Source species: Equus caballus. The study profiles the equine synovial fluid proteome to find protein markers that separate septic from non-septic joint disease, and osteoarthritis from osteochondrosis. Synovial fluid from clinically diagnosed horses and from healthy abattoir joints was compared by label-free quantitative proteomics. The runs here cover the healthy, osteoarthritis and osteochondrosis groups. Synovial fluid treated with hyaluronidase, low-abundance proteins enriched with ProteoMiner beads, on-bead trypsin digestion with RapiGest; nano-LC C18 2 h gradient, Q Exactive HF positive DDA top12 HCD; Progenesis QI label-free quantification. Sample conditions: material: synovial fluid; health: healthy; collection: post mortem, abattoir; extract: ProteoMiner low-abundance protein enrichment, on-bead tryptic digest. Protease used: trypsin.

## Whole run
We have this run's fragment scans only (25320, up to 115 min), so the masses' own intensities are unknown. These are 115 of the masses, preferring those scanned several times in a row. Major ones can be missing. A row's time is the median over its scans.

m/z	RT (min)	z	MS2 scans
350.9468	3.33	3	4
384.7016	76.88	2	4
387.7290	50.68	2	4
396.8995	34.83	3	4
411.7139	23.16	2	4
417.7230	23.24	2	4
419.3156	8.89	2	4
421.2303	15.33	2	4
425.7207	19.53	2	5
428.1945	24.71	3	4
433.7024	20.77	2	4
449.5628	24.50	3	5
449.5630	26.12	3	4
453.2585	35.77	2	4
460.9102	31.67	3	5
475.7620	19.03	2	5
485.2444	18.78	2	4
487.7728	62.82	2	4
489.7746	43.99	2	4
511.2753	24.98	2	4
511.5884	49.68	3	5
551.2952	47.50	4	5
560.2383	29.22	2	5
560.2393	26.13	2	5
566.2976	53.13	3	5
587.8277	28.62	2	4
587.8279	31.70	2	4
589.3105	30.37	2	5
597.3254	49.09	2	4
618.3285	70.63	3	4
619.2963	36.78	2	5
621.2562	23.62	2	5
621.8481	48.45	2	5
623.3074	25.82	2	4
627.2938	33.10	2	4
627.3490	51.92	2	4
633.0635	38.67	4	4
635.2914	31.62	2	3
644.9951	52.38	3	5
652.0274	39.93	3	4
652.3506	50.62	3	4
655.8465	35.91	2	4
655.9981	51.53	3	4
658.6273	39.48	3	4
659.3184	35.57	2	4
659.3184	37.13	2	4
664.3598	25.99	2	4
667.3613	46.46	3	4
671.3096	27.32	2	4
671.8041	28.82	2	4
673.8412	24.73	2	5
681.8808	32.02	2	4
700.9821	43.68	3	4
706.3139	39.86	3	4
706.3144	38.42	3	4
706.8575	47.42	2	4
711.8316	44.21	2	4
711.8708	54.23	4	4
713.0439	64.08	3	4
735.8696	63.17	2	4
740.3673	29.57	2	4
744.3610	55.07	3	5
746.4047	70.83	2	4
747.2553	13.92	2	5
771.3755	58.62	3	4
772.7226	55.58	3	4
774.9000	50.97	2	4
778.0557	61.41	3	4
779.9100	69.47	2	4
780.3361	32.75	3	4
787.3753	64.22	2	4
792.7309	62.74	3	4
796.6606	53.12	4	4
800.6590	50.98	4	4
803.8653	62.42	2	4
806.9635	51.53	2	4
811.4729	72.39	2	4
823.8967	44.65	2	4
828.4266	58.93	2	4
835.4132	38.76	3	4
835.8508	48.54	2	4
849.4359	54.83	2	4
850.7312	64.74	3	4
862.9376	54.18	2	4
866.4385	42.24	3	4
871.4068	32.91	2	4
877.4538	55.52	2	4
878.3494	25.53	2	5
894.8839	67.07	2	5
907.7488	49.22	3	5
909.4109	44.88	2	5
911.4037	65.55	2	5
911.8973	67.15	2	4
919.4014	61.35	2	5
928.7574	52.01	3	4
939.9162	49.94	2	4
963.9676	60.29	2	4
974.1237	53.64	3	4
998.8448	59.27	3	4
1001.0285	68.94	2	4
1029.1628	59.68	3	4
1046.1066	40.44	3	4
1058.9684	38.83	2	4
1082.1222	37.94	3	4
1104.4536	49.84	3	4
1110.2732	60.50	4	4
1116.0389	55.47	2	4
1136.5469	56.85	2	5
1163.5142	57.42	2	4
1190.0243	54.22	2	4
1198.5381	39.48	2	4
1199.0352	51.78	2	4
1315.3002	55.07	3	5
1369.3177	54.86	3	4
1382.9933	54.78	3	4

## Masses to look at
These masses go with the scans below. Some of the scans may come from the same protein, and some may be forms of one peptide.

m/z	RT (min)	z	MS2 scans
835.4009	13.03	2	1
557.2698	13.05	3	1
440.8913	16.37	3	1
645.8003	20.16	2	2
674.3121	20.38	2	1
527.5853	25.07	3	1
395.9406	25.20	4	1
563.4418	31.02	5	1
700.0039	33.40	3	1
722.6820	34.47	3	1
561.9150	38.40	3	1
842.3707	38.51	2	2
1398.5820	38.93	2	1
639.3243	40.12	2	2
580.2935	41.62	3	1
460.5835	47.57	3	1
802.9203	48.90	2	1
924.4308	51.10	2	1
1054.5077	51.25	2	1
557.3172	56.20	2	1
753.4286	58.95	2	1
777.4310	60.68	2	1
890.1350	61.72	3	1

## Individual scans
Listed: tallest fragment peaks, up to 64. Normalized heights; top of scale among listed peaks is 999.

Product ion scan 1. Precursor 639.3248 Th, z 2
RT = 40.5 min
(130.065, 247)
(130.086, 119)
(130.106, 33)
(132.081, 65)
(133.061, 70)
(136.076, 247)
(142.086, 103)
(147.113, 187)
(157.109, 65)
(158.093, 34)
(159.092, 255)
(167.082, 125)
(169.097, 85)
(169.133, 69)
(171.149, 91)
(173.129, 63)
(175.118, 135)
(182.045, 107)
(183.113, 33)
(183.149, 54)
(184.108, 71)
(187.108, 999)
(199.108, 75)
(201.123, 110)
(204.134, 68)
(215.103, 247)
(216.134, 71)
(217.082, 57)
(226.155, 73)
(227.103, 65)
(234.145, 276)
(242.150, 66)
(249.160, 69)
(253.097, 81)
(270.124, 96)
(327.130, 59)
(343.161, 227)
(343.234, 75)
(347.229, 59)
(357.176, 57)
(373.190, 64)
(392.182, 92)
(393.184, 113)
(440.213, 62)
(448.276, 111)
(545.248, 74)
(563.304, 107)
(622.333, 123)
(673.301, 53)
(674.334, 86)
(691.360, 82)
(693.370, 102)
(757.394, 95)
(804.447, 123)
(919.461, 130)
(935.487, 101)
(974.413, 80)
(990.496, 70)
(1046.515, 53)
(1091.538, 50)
Marked peaks: 147.11: y1 +K | 234.15: y2 +S | 347.23: y3 +I | 448.28: y4 +T | 563.30: y5 +D | 691.36: y6 +Q | 804.45: y7 +L | 935.49: y8 +M | 215.10: b2 +DV | 343.16: b3 +Q | 130.09: y1-NH3 | 216.13: y2-H2O | 674.33: y6-NH3 | 1046.52: y9-NH3 | 187.11: a2 | 173.13: int IS-CO | 183.11: int IS-H2O | 201.12: int IS | 217.08: int DT | 242.15: int LQ | 357.18: int LQD | 373.19: int QML
Candidate sequences:
* DVQMLQDTISK (confident, 99%)
Source protein: Hsp90 co-chaperone Cdc37 (CDC37, A0A9L0S7L3)

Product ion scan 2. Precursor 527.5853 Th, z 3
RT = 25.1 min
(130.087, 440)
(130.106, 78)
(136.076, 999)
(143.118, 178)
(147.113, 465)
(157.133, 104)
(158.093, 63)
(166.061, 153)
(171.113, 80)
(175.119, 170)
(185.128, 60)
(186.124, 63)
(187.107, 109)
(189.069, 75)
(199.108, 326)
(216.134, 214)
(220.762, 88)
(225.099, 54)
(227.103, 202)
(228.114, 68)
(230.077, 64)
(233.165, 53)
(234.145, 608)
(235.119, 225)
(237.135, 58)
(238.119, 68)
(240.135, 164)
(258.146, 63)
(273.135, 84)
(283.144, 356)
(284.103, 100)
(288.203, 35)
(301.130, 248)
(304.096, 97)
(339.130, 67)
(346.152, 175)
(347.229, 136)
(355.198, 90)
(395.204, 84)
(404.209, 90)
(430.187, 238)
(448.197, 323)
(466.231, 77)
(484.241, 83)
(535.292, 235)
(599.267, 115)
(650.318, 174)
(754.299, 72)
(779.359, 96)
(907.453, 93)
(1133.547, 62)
Marked peaks: 147.11: y1 +K | 234.15: y2 +S | 347.23: y3 +L | 535.29: y5 +GM | 650.32: y6 +D | 779.36: y7 +E | 907.45: y8 +K | 1133.55: y10 +PE | 448.20: b3 +FYH | 130.09: y1-NH3 | 216.13: y2-H2O | 430.19: b3-H2O | 283.14: a2 | 189.07: int GM | 199.11: int PE-CO | 227.10: int PE | 235.12: int HP | 240.14: int EK-H2O | 258.15: int EK | 273.14: int YH-CO | 301.13: int YH | 304.10: int DGM | 355.20: int PEK | 484.24: int PEKE | 599.27: int PEKED | 136.08: imm. Y
Candidate sequences:
* FYHPEKEDGMLSK (confident, 99%)
Source protein: Complement C3 (C3, A0A9L0RG95)

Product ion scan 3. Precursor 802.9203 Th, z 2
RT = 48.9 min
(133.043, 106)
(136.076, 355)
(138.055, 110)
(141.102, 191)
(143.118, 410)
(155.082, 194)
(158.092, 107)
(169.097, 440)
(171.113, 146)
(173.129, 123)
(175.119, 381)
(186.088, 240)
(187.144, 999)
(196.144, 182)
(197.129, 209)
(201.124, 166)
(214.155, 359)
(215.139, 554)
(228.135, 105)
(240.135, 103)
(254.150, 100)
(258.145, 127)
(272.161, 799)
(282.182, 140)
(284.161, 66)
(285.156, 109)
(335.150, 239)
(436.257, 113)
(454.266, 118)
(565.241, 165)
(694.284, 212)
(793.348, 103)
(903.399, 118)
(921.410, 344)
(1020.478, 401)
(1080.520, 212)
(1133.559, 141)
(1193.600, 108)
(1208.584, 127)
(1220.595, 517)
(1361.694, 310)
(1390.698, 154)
Marked peaks: 175.12: y1 +R | 335.15: y2 +C[Carbamidomethyl] | 565.24: y4 +TE | 694.28: y5 +E | 793.35: y6 +V | 921.41: y7 +Q | 1020.48: y8 +V | 1133.56: y9 +L | 1220.60: y10 +S | 1390.70: y12 +GI | 215.14: b2 +TL | 272.16: b3 +G | 158.09: y1-NH3 | 903.40: y7-H2O | 197.13: b2-H2O | 254.15: b3-H2O | 454.27: b5-H2O | 187.14: a2 | 143.12: int LG-CO | 171.11: int LG | 173.13: int IS-CO | 201.12: int IS | 228.14: int VQ | 240.14: int GIS-H2O | 258.15: int GIS | 133.04: imm. C(cam)
Candidate sequences:
* TLGISLVQVETEC[Carbamidomethyl]R (confident, 99%)
Source protein: Coiled-coil domain-containing protein 22 (CCDC22, A0A9L0RIZ7)

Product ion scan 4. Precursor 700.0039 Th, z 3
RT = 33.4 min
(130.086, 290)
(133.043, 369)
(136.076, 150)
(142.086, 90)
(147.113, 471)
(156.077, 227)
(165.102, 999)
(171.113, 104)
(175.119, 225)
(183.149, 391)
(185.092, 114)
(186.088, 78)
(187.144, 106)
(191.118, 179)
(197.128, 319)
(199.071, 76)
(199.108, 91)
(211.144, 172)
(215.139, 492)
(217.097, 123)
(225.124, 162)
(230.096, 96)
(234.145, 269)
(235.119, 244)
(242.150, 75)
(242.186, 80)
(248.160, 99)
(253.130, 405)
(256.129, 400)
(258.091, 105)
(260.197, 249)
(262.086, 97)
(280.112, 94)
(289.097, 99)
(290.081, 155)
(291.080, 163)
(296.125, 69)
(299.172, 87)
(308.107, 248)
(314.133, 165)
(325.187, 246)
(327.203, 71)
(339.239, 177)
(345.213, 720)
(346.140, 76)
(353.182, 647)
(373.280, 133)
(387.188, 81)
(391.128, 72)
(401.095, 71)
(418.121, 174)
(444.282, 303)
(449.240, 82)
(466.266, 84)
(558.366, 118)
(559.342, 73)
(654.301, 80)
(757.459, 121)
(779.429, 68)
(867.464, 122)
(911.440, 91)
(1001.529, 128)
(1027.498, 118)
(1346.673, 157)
Marked peaks: 147.11: y1 +K | 260.20: y2 +L | 373.28: y3 +L | 187.14: y3++ | 558.37: y5 +GQ | 757.46: y7 +AQ | 1001.53: y9 +DE | 1346.67: y12 +GC[Carbamidomethyl]K | 308.11: b2 +FC[Carbamidomethyl] | 130.09: y1-NH3 | 242.19: y2-H2O | 280.11: a2 | 133.04: imm. C(cam)
Candidate sequences:
* FC[Carbamidomethyl]ETTIGC[Carbamidomethyl]KDEAQGQLLK (fairly confident, 90%)
Source protein: Glycerol-3-phosphate dehydrogenase [NAD(+)] (GPD1, A0A3Q2HV72)

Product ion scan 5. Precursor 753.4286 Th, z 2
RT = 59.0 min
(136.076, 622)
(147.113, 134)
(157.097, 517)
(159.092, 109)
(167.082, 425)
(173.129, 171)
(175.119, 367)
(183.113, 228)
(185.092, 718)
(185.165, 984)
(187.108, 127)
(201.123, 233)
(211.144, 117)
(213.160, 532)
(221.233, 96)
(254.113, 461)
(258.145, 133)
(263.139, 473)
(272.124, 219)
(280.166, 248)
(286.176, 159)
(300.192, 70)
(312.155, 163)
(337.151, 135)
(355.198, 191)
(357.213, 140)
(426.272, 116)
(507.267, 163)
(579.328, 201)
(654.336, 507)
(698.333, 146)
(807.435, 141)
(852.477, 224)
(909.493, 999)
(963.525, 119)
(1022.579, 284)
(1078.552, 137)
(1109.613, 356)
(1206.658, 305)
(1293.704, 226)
Marked peaks: 175.12: y1 +R | 507.27: y4 +FNA | 654.34: y5 +F | 852.48: y7 +VV | 909.49: y8 +G | 1022.58: y9 +L | 1109.61: y10 +S | 1206.66: y11 +P | 1293.70: y12 +S | 213.16: b2 +LV | 300.19: b3 +S | 185.17: a2 | 157.10: int GV | 167.08: int SP-H2O | 185.09: int SP | 187.11: int VS | 254.11: int SPS-H2O | 258.15: int SLG | 272.12: int SPS | 355.20: int PSLG | 357.21: int SLGV
Candidate sequences:
* LVSPSLGVVFFNAR (confident, 99%)
Source protein: Microtubule associated protein 1S (MAP1S, F7CBN7)
Likely also present: VTEVDGVLDALYGR, 2+, precursor 753.90. Ions: 201.12: b2 | 579.33: y5 | 807.44: y7 | 963.53: y9 | 1078.55: y10

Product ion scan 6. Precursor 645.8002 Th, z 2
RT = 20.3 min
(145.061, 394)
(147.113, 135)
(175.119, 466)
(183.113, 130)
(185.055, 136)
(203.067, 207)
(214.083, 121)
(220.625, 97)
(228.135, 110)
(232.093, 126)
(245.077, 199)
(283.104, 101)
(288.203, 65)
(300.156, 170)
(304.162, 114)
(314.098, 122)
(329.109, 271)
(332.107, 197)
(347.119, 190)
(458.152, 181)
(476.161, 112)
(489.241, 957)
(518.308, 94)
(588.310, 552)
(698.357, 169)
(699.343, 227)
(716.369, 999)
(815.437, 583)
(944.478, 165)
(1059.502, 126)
Marked peaks: 175.12: y1 +R | 304.16: y2 +E | 489.24: y4 +GQ | 588.31: y5 +V | 716.37: y6 +Q | 815.44: y7 +V | 944.48: y8 +E | 1059.50: y9 +D | 145.06: b2 +SG | 232.09: b3 +S | 347.12: b4 +D | 476.16: b5 +E | 698.36: y6-H2O | 699.34: y6-NH3 | 214.08: b3-H2O | 329.11: b4-H2O | 458.15: b5-H2O | 185.06: int SD-H2O | 203.07: int SD | 228.14: int VQ | 245.08: int DE | 314.10: int SDE-H2O | 332.11: int SDE
Candidate sequences:
* SGSDEVQVGQER (confident, 99%)
Source protein: Complement C3 (C3, A0A9L0RG95)

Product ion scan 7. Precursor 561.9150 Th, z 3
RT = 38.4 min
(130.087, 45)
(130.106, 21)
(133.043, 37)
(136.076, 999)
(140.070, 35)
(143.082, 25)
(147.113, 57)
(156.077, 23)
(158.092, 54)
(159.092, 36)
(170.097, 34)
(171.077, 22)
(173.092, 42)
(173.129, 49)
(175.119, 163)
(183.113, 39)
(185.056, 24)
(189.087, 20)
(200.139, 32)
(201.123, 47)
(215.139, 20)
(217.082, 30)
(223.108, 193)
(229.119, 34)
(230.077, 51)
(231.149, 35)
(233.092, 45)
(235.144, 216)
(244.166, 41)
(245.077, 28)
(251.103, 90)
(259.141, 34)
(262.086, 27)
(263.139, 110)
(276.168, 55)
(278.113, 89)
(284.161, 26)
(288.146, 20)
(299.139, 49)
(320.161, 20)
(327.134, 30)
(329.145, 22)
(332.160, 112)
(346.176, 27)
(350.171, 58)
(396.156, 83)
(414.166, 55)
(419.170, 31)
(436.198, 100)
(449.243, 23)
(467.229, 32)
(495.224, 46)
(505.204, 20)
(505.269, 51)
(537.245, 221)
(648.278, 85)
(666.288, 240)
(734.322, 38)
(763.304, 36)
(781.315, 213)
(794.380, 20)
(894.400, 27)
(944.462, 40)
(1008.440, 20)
Marked peaks: 175.12: y1 +R | 276.17: y2 +T | 436.20: y3 +C[Carbamidomethyl] | 537.25: y4 +T | 666.29: y5 +E | 781.32: y6 +D | 894.40: y7 +L | 1008.44: y8 +N | 263.14: b2 +VY | 350.17: b3 +S | 158.09: y1-NH3 | 259.14: y2-NH3 | 419.17: y3-NH3 | 648.28: y5-H2O | 763.30: y6-H2O | 332.16: b3-H2O | 495.22: b4-H2O | 235.14: a2 | 201.12: int LD-CO | 217.08: int DE-CO | 223.11: int YS-CO | 229.12: int LD | 233.09: int YS-H2O | 245.08: int DE | 251.10: int YS | 262.09: int TC[Carbamidomethyl] | 278.11: int YN | 299.14: int YY-CO | 327.13: int YY | 396.16: int YSY-H2O | 414.17: int YSY | 133.04: imm. C(cam) | 136.08: imm. Y
Candidate sequences:
* VYSYYNLDETC[Carbamidomethyl]TR (confident, 99%)
Source protein: Complement C3 (C3, A0A9L0RG95)

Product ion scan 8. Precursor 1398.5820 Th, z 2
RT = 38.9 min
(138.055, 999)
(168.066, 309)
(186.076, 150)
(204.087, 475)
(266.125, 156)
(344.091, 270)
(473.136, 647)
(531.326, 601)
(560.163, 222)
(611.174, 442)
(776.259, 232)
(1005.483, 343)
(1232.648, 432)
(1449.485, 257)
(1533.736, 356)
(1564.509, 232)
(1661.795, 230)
Marked peaks: 531.33: y4 | 1005.48: y8 | 1232.65: y10 +KV | 1533.74: y13 +ADD | 1661.80: y14 +Q | 344.09: b3 +C[Pyro-carbamidomethyl]AE | 473.14: b4 +E | 560.16: b5 +S | 1449.49: b12 | 1564.51: b13 +D | 266.13: int HQ
Candidate sequences:
* C[Pyro-carbamidomethyl]AEESC[Carbamidomethyl]FMHQADDKVTEEDRLDK (tentative, 40%)
Source protein: Complement C3 (C3, A0A9L0RG95), if the peptide is right

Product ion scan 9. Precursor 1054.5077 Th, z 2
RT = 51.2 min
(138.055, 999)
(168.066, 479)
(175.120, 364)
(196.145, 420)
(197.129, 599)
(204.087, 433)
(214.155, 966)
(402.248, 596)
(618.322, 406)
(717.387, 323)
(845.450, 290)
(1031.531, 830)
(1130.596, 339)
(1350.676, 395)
Marked peaks: 175.12: y1 +R | 402.25: y3 +LN | 618.32: y5 +TD | 717.39: y6 +V | 845.45: y7 +Q | 1031.53: y8 +W | 1130.60: y9 +V | 1350.68: y11 +GY | 214.16: a2
Candidate sequences:
* QIANSEDGYVWQVTDLNR (fairly confident, 90%)
Source protein: RNA-binding protein RO60 (RO60, A0A9L0RQ58)

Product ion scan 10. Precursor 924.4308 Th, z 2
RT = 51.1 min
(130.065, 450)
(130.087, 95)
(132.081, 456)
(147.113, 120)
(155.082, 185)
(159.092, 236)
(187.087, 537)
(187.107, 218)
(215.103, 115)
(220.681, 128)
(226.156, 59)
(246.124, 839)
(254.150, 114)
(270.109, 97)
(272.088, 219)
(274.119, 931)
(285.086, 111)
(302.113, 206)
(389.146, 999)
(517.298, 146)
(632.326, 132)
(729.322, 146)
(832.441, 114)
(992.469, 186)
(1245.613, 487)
Marked peaks: 147.11: y1 +K | 517.30: y4 +EQL | 632.33: y5 +D | 832.44: y7 +SL | 992.47: y8 +C[Carbamidomethyl] | 1245.61: y11 +PGV | 274.12: b2 +SW | 389.15: b3 +D | 130.09: y1-NH3 | 246.12: a2 | 155.08: int PG | 187.11: int DV-CO | 215.10: int DV | 254.15: int PGV | 270.11: int DPG | 302.11: int WD | 159.09: imm. W
Candidate sequences:
* SWDVDPGVC[Carbamidomethyl]SLDEQLK (confident, 99%)
Source protein: Microtubule associated protein 1S (MAP1S, F7CBN7)

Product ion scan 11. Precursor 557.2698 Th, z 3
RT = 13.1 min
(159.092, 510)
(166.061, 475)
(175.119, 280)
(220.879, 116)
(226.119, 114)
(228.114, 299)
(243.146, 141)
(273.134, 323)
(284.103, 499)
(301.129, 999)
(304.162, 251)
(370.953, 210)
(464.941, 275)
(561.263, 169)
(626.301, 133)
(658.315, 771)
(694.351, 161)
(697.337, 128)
Marked peaks: 175.12: y1 +R | 304.16: y2 +E | 561.26: y5 +GAE | 658.32: y6 +P | 301.13: b2 +YH | 273.13: a2 | 226.12: int PGA | 243.15: int KN
Candidate sequences:
* YHPDKNKEPGAEER (fairly confident, 90%)
Source protein: DnaJ heat shock protein family (Hsp40) member B1 (DNAJB1, A0A9L0R2C2)

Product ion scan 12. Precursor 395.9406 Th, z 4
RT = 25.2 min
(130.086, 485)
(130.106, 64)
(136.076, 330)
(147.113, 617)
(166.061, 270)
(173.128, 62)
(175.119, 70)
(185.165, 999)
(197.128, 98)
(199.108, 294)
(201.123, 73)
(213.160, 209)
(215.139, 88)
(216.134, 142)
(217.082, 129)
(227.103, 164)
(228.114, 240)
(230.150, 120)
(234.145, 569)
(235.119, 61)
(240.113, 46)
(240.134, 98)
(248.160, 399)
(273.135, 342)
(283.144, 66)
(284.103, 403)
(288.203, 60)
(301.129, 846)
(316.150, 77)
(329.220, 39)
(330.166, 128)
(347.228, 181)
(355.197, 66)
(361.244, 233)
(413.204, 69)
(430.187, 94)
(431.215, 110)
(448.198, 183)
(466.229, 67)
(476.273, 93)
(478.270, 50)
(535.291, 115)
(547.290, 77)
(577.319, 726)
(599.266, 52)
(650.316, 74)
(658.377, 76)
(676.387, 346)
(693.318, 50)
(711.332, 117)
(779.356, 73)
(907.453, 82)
Same neutral mass as scan 2, at another charge and at about the same time. Recurring here: that scan's b3, y1, y2, y3, y5, y6, y7 and y8.
Marked peaks: 147.11: y1 +K | 234.15: y2 +S | 347.23: y3 +L | 478.27: y4 +M | 535.29: y5 +G | 650.32: y6 +D | 779.36: y7 +E | 907.45: y8 +K | 448.20: b3 +FYH | 130.09: y1-NH3 | 216.13: y2-H2O | 329.22: y3-H2O | 430.19: b3-H2O | 283.14: a2 | 355.20: int PEK | 599.27: int PEKED | 136.08: imm. Y
Candidate sequences:
* FYHPEKEDGMLSK (confident, 99%)
Source protein: Complement C3 (C3, A0A9L0RG95)
Likely also present: IVTDLTK, 2+, precursor 395.24. Ions: 213.16: b2 | 248.16: y2 | 361.24: y3 | 476.27: y4 | 577.32: y5 | 676.39: y6

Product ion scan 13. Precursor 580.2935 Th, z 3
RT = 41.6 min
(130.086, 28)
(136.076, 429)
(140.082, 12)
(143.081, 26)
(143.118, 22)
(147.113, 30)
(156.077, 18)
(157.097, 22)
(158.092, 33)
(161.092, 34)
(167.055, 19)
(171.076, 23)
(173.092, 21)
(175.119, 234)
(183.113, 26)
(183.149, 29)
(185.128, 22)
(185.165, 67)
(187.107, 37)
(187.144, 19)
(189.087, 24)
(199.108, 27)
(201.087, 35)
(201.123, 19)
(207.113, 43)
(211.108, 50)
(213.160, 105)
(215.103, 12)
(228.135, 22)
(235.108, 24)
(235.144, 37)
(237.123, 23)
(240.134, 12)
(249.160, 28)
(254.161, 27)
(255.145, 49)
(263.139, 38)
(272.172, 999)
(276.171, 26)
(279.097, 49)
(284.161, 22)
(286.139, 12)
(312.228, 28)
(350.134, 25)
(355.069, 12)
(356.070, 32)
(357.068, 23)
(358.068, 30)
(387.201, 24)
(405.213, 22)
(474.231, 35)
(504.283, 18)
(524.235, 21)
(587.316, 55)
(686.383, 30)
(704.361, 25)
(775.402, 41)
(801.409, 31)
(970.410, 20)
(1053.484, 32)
Marked peaks: 175.12: y1 +R | 272.17: y2 +P | 387.20: y3 +D | 474.23: y4 +S | 587.32: y5 +L | 686.38: y6 +V | 801.41: y7 +D | 276.17: b2 +FK | 405.21: b3 +E | 504.28: b4 +V | 704.36: b6 +AE | 775.40: b7 +A | 1053.48: b9 +YD | 158.09: y1-NH3 | 254.16: y2-H2O | 255.15: y2-NH3 | 173.09: int AE-CO | 183.11: int LS-H2O | 185.17: int VL-CO | 187.11: int DV-CO | 201.09: int AE | 201.12: int LS | 207.11: int AY-CO | 213.16: int VL | 215.10: int DV | 235.11: int AY | 279.10: int YD | 350.13: int AYD | 136.08: imm. Y
Candidate sequences:
* FKEVAEAYDVLSDPR (confident, 99%)
Source protein: DnaJ heat shock protein family (Hsp40) member B1 (DNAJB1, A0A9L0R2C2)

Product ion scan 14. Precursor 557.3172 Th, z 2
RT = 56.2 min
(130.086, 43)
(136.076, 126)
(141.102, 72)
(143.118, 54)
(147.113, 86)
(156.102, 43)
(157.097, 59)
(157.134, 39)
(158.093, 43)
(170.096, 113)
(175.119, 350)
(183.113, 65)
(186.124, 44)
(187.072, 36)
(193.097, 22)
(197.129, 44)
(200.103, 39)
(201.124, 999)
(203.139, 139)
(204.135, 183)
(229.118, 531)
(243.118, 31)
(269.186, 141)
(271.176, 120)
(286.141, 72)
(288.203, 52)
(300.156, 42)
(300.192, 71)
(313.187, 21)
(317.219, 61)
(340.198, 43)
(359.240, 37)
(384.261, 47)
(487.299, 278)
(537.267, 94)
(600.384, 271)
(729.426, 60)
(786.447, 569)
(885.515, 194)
Marked peaks: 175.12: y1 +R | 288.20: y2 +I | 359.24: y3 +A | 487.30: y5 +GA | 600.38: y6 +L | 729.43: y7 +E | 786.45: y8 +G | 885.52: y9 +V | 229.12: b2 +DL | 158.09: y1-NH3 | 271.18: y2-NH3 | 201.12: a2 | 300.19: a3 | 157.10: int VG | 187.07: int GE | 200.10: int GAA | 286.14: int VGE | 300.16: int GEL | 313.19: int LGAA
Candidate sequences:
* DLVGELGAAIR (confident, 99%)
Source protein: Alpha-L-fucosidase (FUCA1, F6SS69)

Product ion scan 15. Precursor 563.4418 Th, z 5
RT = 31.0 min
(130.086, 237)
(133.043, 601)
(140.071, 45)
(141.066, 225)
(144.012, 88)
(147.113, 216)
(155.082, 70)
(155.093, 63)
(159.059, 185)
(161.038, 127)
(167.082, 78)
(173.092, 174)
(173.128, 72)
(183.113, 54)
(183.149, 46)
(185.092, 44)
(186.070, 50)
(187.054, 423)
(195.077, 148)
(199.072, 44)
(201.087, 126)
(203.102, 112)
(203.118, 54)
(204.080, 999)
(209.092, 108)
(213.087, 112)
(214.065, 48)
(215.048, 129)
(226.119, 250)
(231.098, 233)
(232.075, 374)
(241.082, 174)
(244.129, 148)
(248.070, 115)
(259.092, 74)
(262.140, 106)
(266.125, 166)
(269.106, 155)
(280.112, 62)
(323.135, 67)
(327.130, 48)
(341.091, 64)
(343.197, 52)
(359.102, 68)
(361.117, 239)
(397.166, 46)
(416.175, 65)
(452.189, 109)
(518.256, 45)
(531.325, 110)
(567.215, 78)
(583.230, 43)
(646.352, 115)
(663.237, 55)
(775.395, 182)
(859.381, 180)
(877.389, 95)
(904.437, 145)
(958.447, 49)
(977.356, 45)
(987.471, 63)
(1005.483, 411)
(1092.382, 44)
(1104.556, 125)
Marked peaks: 147.11: y1 +K | 262.14: y2 +D | 531.33: y4 +RL | 646.35: y5 +D | 775.40: y6 +E | 904.44: y7 +E | 1005.48: y8 +T | 1104.56: y9 +V | 232.08: b2 +C[Carbamidomethyl]A | 361.12: b3 +E | 130.09: y1-NH3 | 244.13: y2-H2O | 987.47: y8-H2O | 214.07: b2-H2O | 133.04: a1 | 204.08: a2 | 173.09: int AE-CO | 201.09: int AE | 203.10: int TE-CO | 213.09: int TE-H2O | 231.10: int TE | 241.08: int EE-H2O | 248.07: int SC[Carbamidomethyl] | 259.09: int EE | 266.13: int HQ | 269.11: int MH | 343.20: int DKV | 397.17: int MHQ | 416.18: int FMH | 452.19: int HQAD
Candidate sequences:
* C[Carbamidomethyl]AEESC[Carbamidomethyl]FMHQADDKVTEEDRLDK (fairly confident, 90%)
Source protein: Complement C3 (C3, A0A9L0RG95)

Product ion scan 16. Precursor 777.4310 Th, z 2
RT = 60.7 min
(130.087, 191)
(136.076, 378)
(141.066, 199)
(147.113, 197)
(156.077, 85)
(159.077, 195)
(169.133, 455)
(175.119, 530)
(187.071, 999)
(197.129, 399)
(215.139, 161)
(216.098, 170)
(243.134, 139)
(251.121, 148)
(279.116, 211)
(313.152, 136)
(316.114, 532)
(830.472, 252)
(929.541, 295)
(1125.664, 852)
Marked peaks: 175.12: y1 +R | 830.47: y7 | 929.54: y8 +V | 1125.66: y10 +PV | 187.07: b2 +AD | 316.11: b3 +E | 159.08: a2 | 169.13: int PV-CO | 197.13: int PV | 215.14: int EL-CO | 243.13: int EL
Candidate sequences:
* ADELPVVSNLILDR (fairly confident, 90%)
Source protein: Monocyte differentiation antigen CD14 (CD14, Q9TTT3)

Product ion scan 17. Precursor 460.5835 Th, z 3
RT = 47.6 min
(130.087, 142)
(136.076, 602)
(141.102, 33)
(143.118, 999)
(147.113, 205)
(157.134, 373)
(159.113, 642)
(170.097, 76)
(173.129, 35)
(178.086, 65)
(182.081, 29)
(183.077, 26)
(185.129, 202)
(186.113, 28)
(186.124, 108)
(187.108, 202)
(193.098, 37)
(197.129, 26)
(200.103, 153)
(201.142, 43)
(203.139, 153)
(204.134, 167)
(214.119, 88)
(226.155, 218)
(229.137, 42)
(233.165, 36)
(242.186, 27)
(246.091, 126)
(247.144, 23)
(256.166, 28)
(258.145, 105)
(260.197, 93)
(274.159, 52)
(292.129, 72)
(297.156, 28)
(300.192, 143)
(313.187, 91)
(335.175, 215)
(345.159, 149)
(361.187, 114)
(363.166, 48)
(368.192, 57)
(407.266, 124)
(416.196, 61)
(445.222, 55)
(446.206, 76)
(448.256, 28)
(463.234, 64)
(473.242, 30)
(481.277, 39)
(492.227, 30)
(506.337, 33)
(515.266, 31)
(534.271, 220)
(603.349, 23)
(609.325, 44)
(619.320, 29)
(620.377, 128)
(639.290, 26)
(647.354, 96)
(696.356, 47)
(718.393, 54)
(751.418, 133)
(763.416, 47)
Marked peaks: 147.11: y1 +K | 204.13: y2 +G | 335.18: y3 +M | 463.23: y4 +Q | 534.27: y5 +A | 647.35: y6 +L | 718.39: y7 +A | 187.11: b2 +SV | 258.15: b3 +A | 130.09: y1-NH3 | 186.12: y2-H2O | 445.22: y4-H2O | 446.21: y4-NH3 | 481.28: b6-H2O | 159.11: a2 | 256.17: int AIA | 292.13: int AGY | 313.19: int LAQ | 363.17: int AGYA | 136.08: imm. Y
Candidate sequences:
* SVAIAGYALAQMGK (confident, 99%)
Source protein: Complement C3 (C3, A0A9L0RG95)

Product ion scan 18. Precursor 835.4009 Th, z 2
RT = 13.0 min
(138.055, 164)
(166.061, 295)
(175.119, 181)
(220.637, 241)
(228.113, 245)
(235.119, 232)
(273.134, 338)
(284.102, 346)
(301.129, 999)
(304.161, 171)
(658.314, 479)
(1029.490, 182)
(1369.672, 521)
Same neutral mass as scan 11, at another charge and at about the same time. Recurring here: scan 11's b2, y1, y2 and y6.
Marked peaks: 175.12: y1 +R | 304.16: y2 +E | 658.31: y6 | 1029.49: y9 +NKE | 1369.67: y12 +PDK | 301.13: b2 +YH | 273.13: a2 | 235.12: int HP
Candidate sequences:
* YHPDKNKEPGAEER (fairly confident, 90%)
Source protein: DnaJ heat shock protein family (Hsp40) member B1 (DNAJB1, A0A9L0R2C2)

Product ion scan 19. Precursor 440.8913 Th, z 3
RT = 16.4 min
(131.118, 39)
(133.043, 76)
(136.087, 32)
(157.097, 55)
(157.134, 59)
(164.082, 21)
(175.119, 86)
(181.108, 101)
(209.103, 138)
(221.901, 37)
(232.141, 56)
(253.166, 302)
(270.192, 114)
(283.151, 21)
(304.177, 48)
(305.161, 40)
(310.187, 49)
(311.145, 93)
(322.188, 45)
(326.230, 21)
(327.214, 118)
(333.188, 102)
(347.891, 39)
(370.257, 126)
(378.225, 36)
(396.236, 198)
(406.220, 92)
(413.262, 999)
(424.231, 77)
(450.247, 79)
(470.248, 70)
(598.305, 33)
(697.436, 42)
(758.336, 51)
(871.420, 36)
Marked peaks: 175.12: y1 +R | 232.14: y2 +G | 333.19: y3 +T | 470.25: y4 +H | 598.31: y5 +Q | 758.34: y6 +C[Carbamidomethyl] | 871.42: y7 +L | 209.10: b2 +HA | 322.19: b3 +I | 450.25: b4 +Q | 304.18: b3-H2O | 181.11: a2 | 133.04: imm. C(cam)
Candidate sequences:
* HAIQLC[Carbamidomethyl]QHTGR (confident, 99%)
Source protein: Coiled-coil domain-containing protein 22 (CCDC22, A0A9L0RIZ7)

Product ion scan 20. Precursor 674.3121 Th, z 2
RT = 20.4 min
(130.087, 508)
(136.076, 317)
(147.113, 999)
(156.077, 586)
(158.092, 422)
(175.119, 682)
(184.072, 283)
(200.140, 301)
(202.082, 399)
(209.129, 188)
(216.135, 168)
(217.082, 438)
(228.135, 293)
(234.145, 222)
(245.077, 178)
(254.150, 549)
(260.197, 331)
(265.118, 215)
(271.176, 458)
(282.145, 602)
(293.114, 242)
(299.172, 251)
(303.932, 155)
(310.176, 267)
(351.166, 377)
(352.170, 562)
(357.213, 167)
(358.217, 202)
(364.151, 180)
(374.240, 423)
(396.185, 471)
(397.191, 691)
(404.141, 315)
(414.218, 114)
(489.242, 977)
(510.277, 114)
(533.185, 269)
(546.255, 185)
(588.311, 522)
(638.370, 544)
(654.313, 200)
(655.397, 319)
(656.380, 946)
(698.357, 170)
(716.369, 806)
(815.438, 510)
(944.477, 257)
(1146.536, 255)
Against scan 6, this peptide measures about 57.02 Da heavier. Shared peaks include scan 6's y1, y4, y5, y6, y7 and y8. Shifted by that mass: scan 6's b2 to 202.08, b4 to 404.14, b5 to 533.19.
Marked peaks: 175.12: y1 +R | 489.24: y4 +GQE | 588.31: y5 +V | 716.37: y6 +Q | 815.44: y7 +V | 944.48: y8 +E | 1146.54: y10 +SD | 202.08: b2 +[Carbamidomethyl]-SG | 404.14: b4 +SD | 533.19: b5 +E | 158.09: y1-NH3 | 698.36: y6-H2O | 184.07: b2-H2O
Candidate sequences:
* [Carbamidomethyl]-SGSDEVQVGQER (leaning, 70%)
Source protein: Complement C3 (C3, A0A9L0RG95), if the peptide is right

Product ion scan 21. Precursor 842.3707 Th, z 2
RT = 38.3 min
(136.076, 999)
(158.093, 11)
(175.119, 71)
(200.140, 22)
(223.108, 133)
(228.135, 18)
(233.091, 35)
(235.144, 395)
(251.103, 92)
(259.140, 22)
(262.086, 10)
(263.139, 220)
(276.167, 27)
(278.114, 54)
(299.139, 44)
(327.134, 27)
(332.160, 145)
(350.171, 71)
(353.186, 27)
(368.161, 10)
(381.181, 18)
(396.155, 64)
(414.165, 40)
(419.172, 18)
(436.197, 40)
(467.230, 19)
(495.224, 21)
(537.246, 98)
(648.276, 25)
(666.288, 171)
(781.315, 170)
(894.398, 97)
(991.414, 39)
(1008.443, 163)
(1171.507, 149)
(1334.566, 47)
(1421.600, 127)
Same neutral mass as scan 7, in a different charge state and at about the same time. Shared peaks include that scan's y1, y2, y3, y4, y5, y6, y7 and y8.
Marked peaks: 175.12: y1 +R | 276.17: y2 +T | 436.20: y3 +C[Carbamidomethyl] | 537.25: y4 +T | 666.29: y5 +E | 781.32: y6 +D | 894.40: y7 +L | 1008.44: y8 +N | 1171.51: y9 +Y | 1334.57: y10 +Y | 1421.60: y11 +S | 263.14: b2 +VY | 350.17: b3 +S | 158.09: y1-NH3 | 259.14: y2-NH3 | 419.17: y3-NH3 | 648.28: y5-H2O | 991.41: y8-NH3 | 332.16: b3-H2O | 495.22: b4-H2O | 235.14: a2 | 200.14: int NL-CO | 223.11: int YS-CO | 228.14: int NL | 233.09: int YS-H2O | 251.10: int YS | 262.09: int TC[Carbamidomethyl] | 278.11: int YN | 299.14: int YY-CO | 327.13: int YY | 396.16: int YSY-H2O | 414.17: int YSY | 136.08: imm. Y
Candidate sequences:
* VYSYYNLDETC[Carbamidomethyl]TR (confident, 99%)
Source protein: Complement C3 (C3, A0A9L0RG95)

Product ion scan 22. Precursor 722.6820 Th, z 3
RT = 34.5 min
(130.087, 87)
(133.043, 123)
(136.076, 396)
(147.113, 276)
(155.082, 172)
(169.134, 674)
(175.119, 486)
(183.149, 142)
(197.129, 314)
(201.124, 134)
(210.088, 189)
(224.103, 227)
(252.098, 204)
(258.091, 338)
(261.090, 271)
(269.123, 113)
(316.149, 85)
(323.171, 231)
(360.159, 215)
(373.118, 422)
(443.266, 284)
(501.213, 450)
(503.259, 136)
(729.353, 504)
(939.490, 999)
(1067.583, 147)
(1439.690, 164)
Marked peaks: 175.12: y1 +R | 503.26: y4 +EQA | 729.35: y6 +PE | 939.49: y8 +PL | 1067.58: y9 +K | 1439.69: y12 +PC[Carbamidomethyl]D | 269.12: b3 +NGP | 252.10: b3-NH3 | 360.16: int VME | 373.12: int PC[Carbamidomethyl]D | 501.21: int PC[Carbamidomethyl]DK | 133.04: imm. C(cam)
Candidate sequences:
* NGPVMEVPC[Carbamidomethyl]DKPLPEEQAR (fairly confident, 90%)
Source protein: calcium/calmodulin-dependent protein kinase (CAMKK1, A0A9L0R5V0)

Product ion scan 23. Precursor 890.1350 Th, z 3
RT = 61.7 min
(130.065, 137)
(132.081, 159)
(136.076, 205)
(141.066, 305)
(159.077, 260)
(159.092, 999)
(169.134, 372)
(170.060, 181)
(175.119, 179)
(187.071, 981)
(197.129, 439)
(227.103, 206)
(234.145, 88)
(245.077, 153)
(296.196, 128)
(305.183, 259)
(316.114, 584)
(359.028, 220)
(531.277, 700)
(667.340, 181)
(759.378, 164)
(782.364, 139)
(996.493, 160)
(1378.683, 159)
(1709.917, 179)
Marked peaks: 234.15: y2 +SK | 305.18: y3 +A | 531.28: y5 +PE | 187.07: b2 +AD | 316.11: b3 +E | 159.08: a2 | 169.13: int PV-CO | 197.13: int PV | 227.10: int PE | 245.08: int DE | 296.20: int PVV | 136.08: imm. Y
Candidate sequences:
* ADELPVVSNLILDRNPYLDPEASK (fairly confident, 90%)
Source protein: Monocyte differentiation antigen CD14 (CD14, Q9TTT3)

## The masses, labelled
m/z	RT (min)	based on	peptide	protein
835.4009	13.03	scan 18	YHPDKNKEPGAEER	DNAJB1
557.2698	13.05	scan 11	YHPDKNKEPGAEER	DNAJB1
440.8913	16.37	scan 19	HAIQLC[Carbamidomethyl]QHTGR	CCDC22
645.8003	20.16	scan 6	SGSDEVQVGQER	Complement C3 (A0A9L0RG95)
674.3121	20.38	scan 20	[Carbamidomethyl]-SGSDEVQVGQER (uncertain)	Complement C3 (A0A9L0RG95), if the peptide is right
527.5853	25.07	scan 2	FYHPEKEDGMLSK	Complement C3 (A0A9L0RG95)
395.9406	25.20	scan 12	FYHPEKEDGMLSK	Complement C3 (A0A9L0RG95)
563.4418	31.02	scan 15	C[Carbamidomethyl]AEESC[Carbamidomethyl]FMHQADDKVTEEDRLDK	Complement C3 (A0A9L0RG95)
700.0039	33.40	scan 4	FC[Carbamidomethyl]ETTIGC[Carbamidomethyl]KDEAQGQLLK	GPD1
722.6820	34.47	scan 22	NGPVMEVPC[Carbamidomethyl]DKPLPEEQAR	CAMKK1
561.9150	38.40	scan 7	VYSYYNLDETC[Carbamidomethyl]TR	Complement C3 (A0A9L0RG95)
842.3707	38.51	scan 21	VYSYYNLDETC[Carbamidomethyl]TR	Complement C3 (A0A9L0RG95)
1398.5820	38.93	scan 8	C[Pyro-carbamidomethyl]AEESC[Carbamidomethyl]FMHQADDKVTEEDRLDK (only a guess)	Complement C3 (A0A9L0RG95), if the peptide is right
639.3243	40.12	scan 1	DVQMLQDTISK	CDC37
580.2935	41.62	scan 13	FKEVAEAYDVLSDPR	DNAJB1
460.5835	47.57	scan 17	SVAIAGYALAQMGK	Complement C3 (A0A9L0RG95)
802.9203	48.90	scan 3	TLGISLVQVETEC[Carbamidomethyl]R	CCDC22
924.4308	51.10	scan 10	SWDVDPGVC[Carbamidomethyl]SLDEQLK	MAP1S
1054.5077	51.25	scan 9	QIANSEDGYVWQVTDLNR	RO60
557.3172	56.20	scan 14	DLVGELGAAIR	FUCA1
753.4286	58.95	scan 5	LVSPSLGVVFFNAR	MAP1S
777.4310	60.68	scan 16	ADELPVVSNLILDR	CD14
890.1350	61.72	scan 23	ADELPVVSNLILDRNPYLDPEASK	CD14

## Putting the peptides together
- Scans 2, 6, 7, 12, 15, 17 and 21: 5 peptides of Complement C3 (C3, A0A9L0RG95). These scans cover residues 1261-1274, 1552-1577, 1586-1608 and 1644-1655 of its 1736 residues. Scans 8 and 20 may belong here too.
- Scans 3 and 19: 2 peptides of Coiled-coil domain-containing protein 22 (CCDC22, A0A9L0RIZ7). These scans cover residues 282-292 and 429-442 of its 699 residues.
- Scans 5 and 10: 2 peptides of Microtubule associated protein 1S (MAP1S, F7CBN7). These scans cover residues 43-58 and 327-340 of its 1057 residues.
- Scans 11, 13 and 18: 2 peptides of DnaJ heat shock protein family (Hsp40) member B1 (DNAJB1, A0A9L0R2C2). These scans cover residues 5-33 of its 315 residues.
- Scans 16 and 23: 2 peptides of Monocyte differentiation antigen CD14 (CD14, Q9TTT3). These scans cover residues 311-334 of its 369 residues.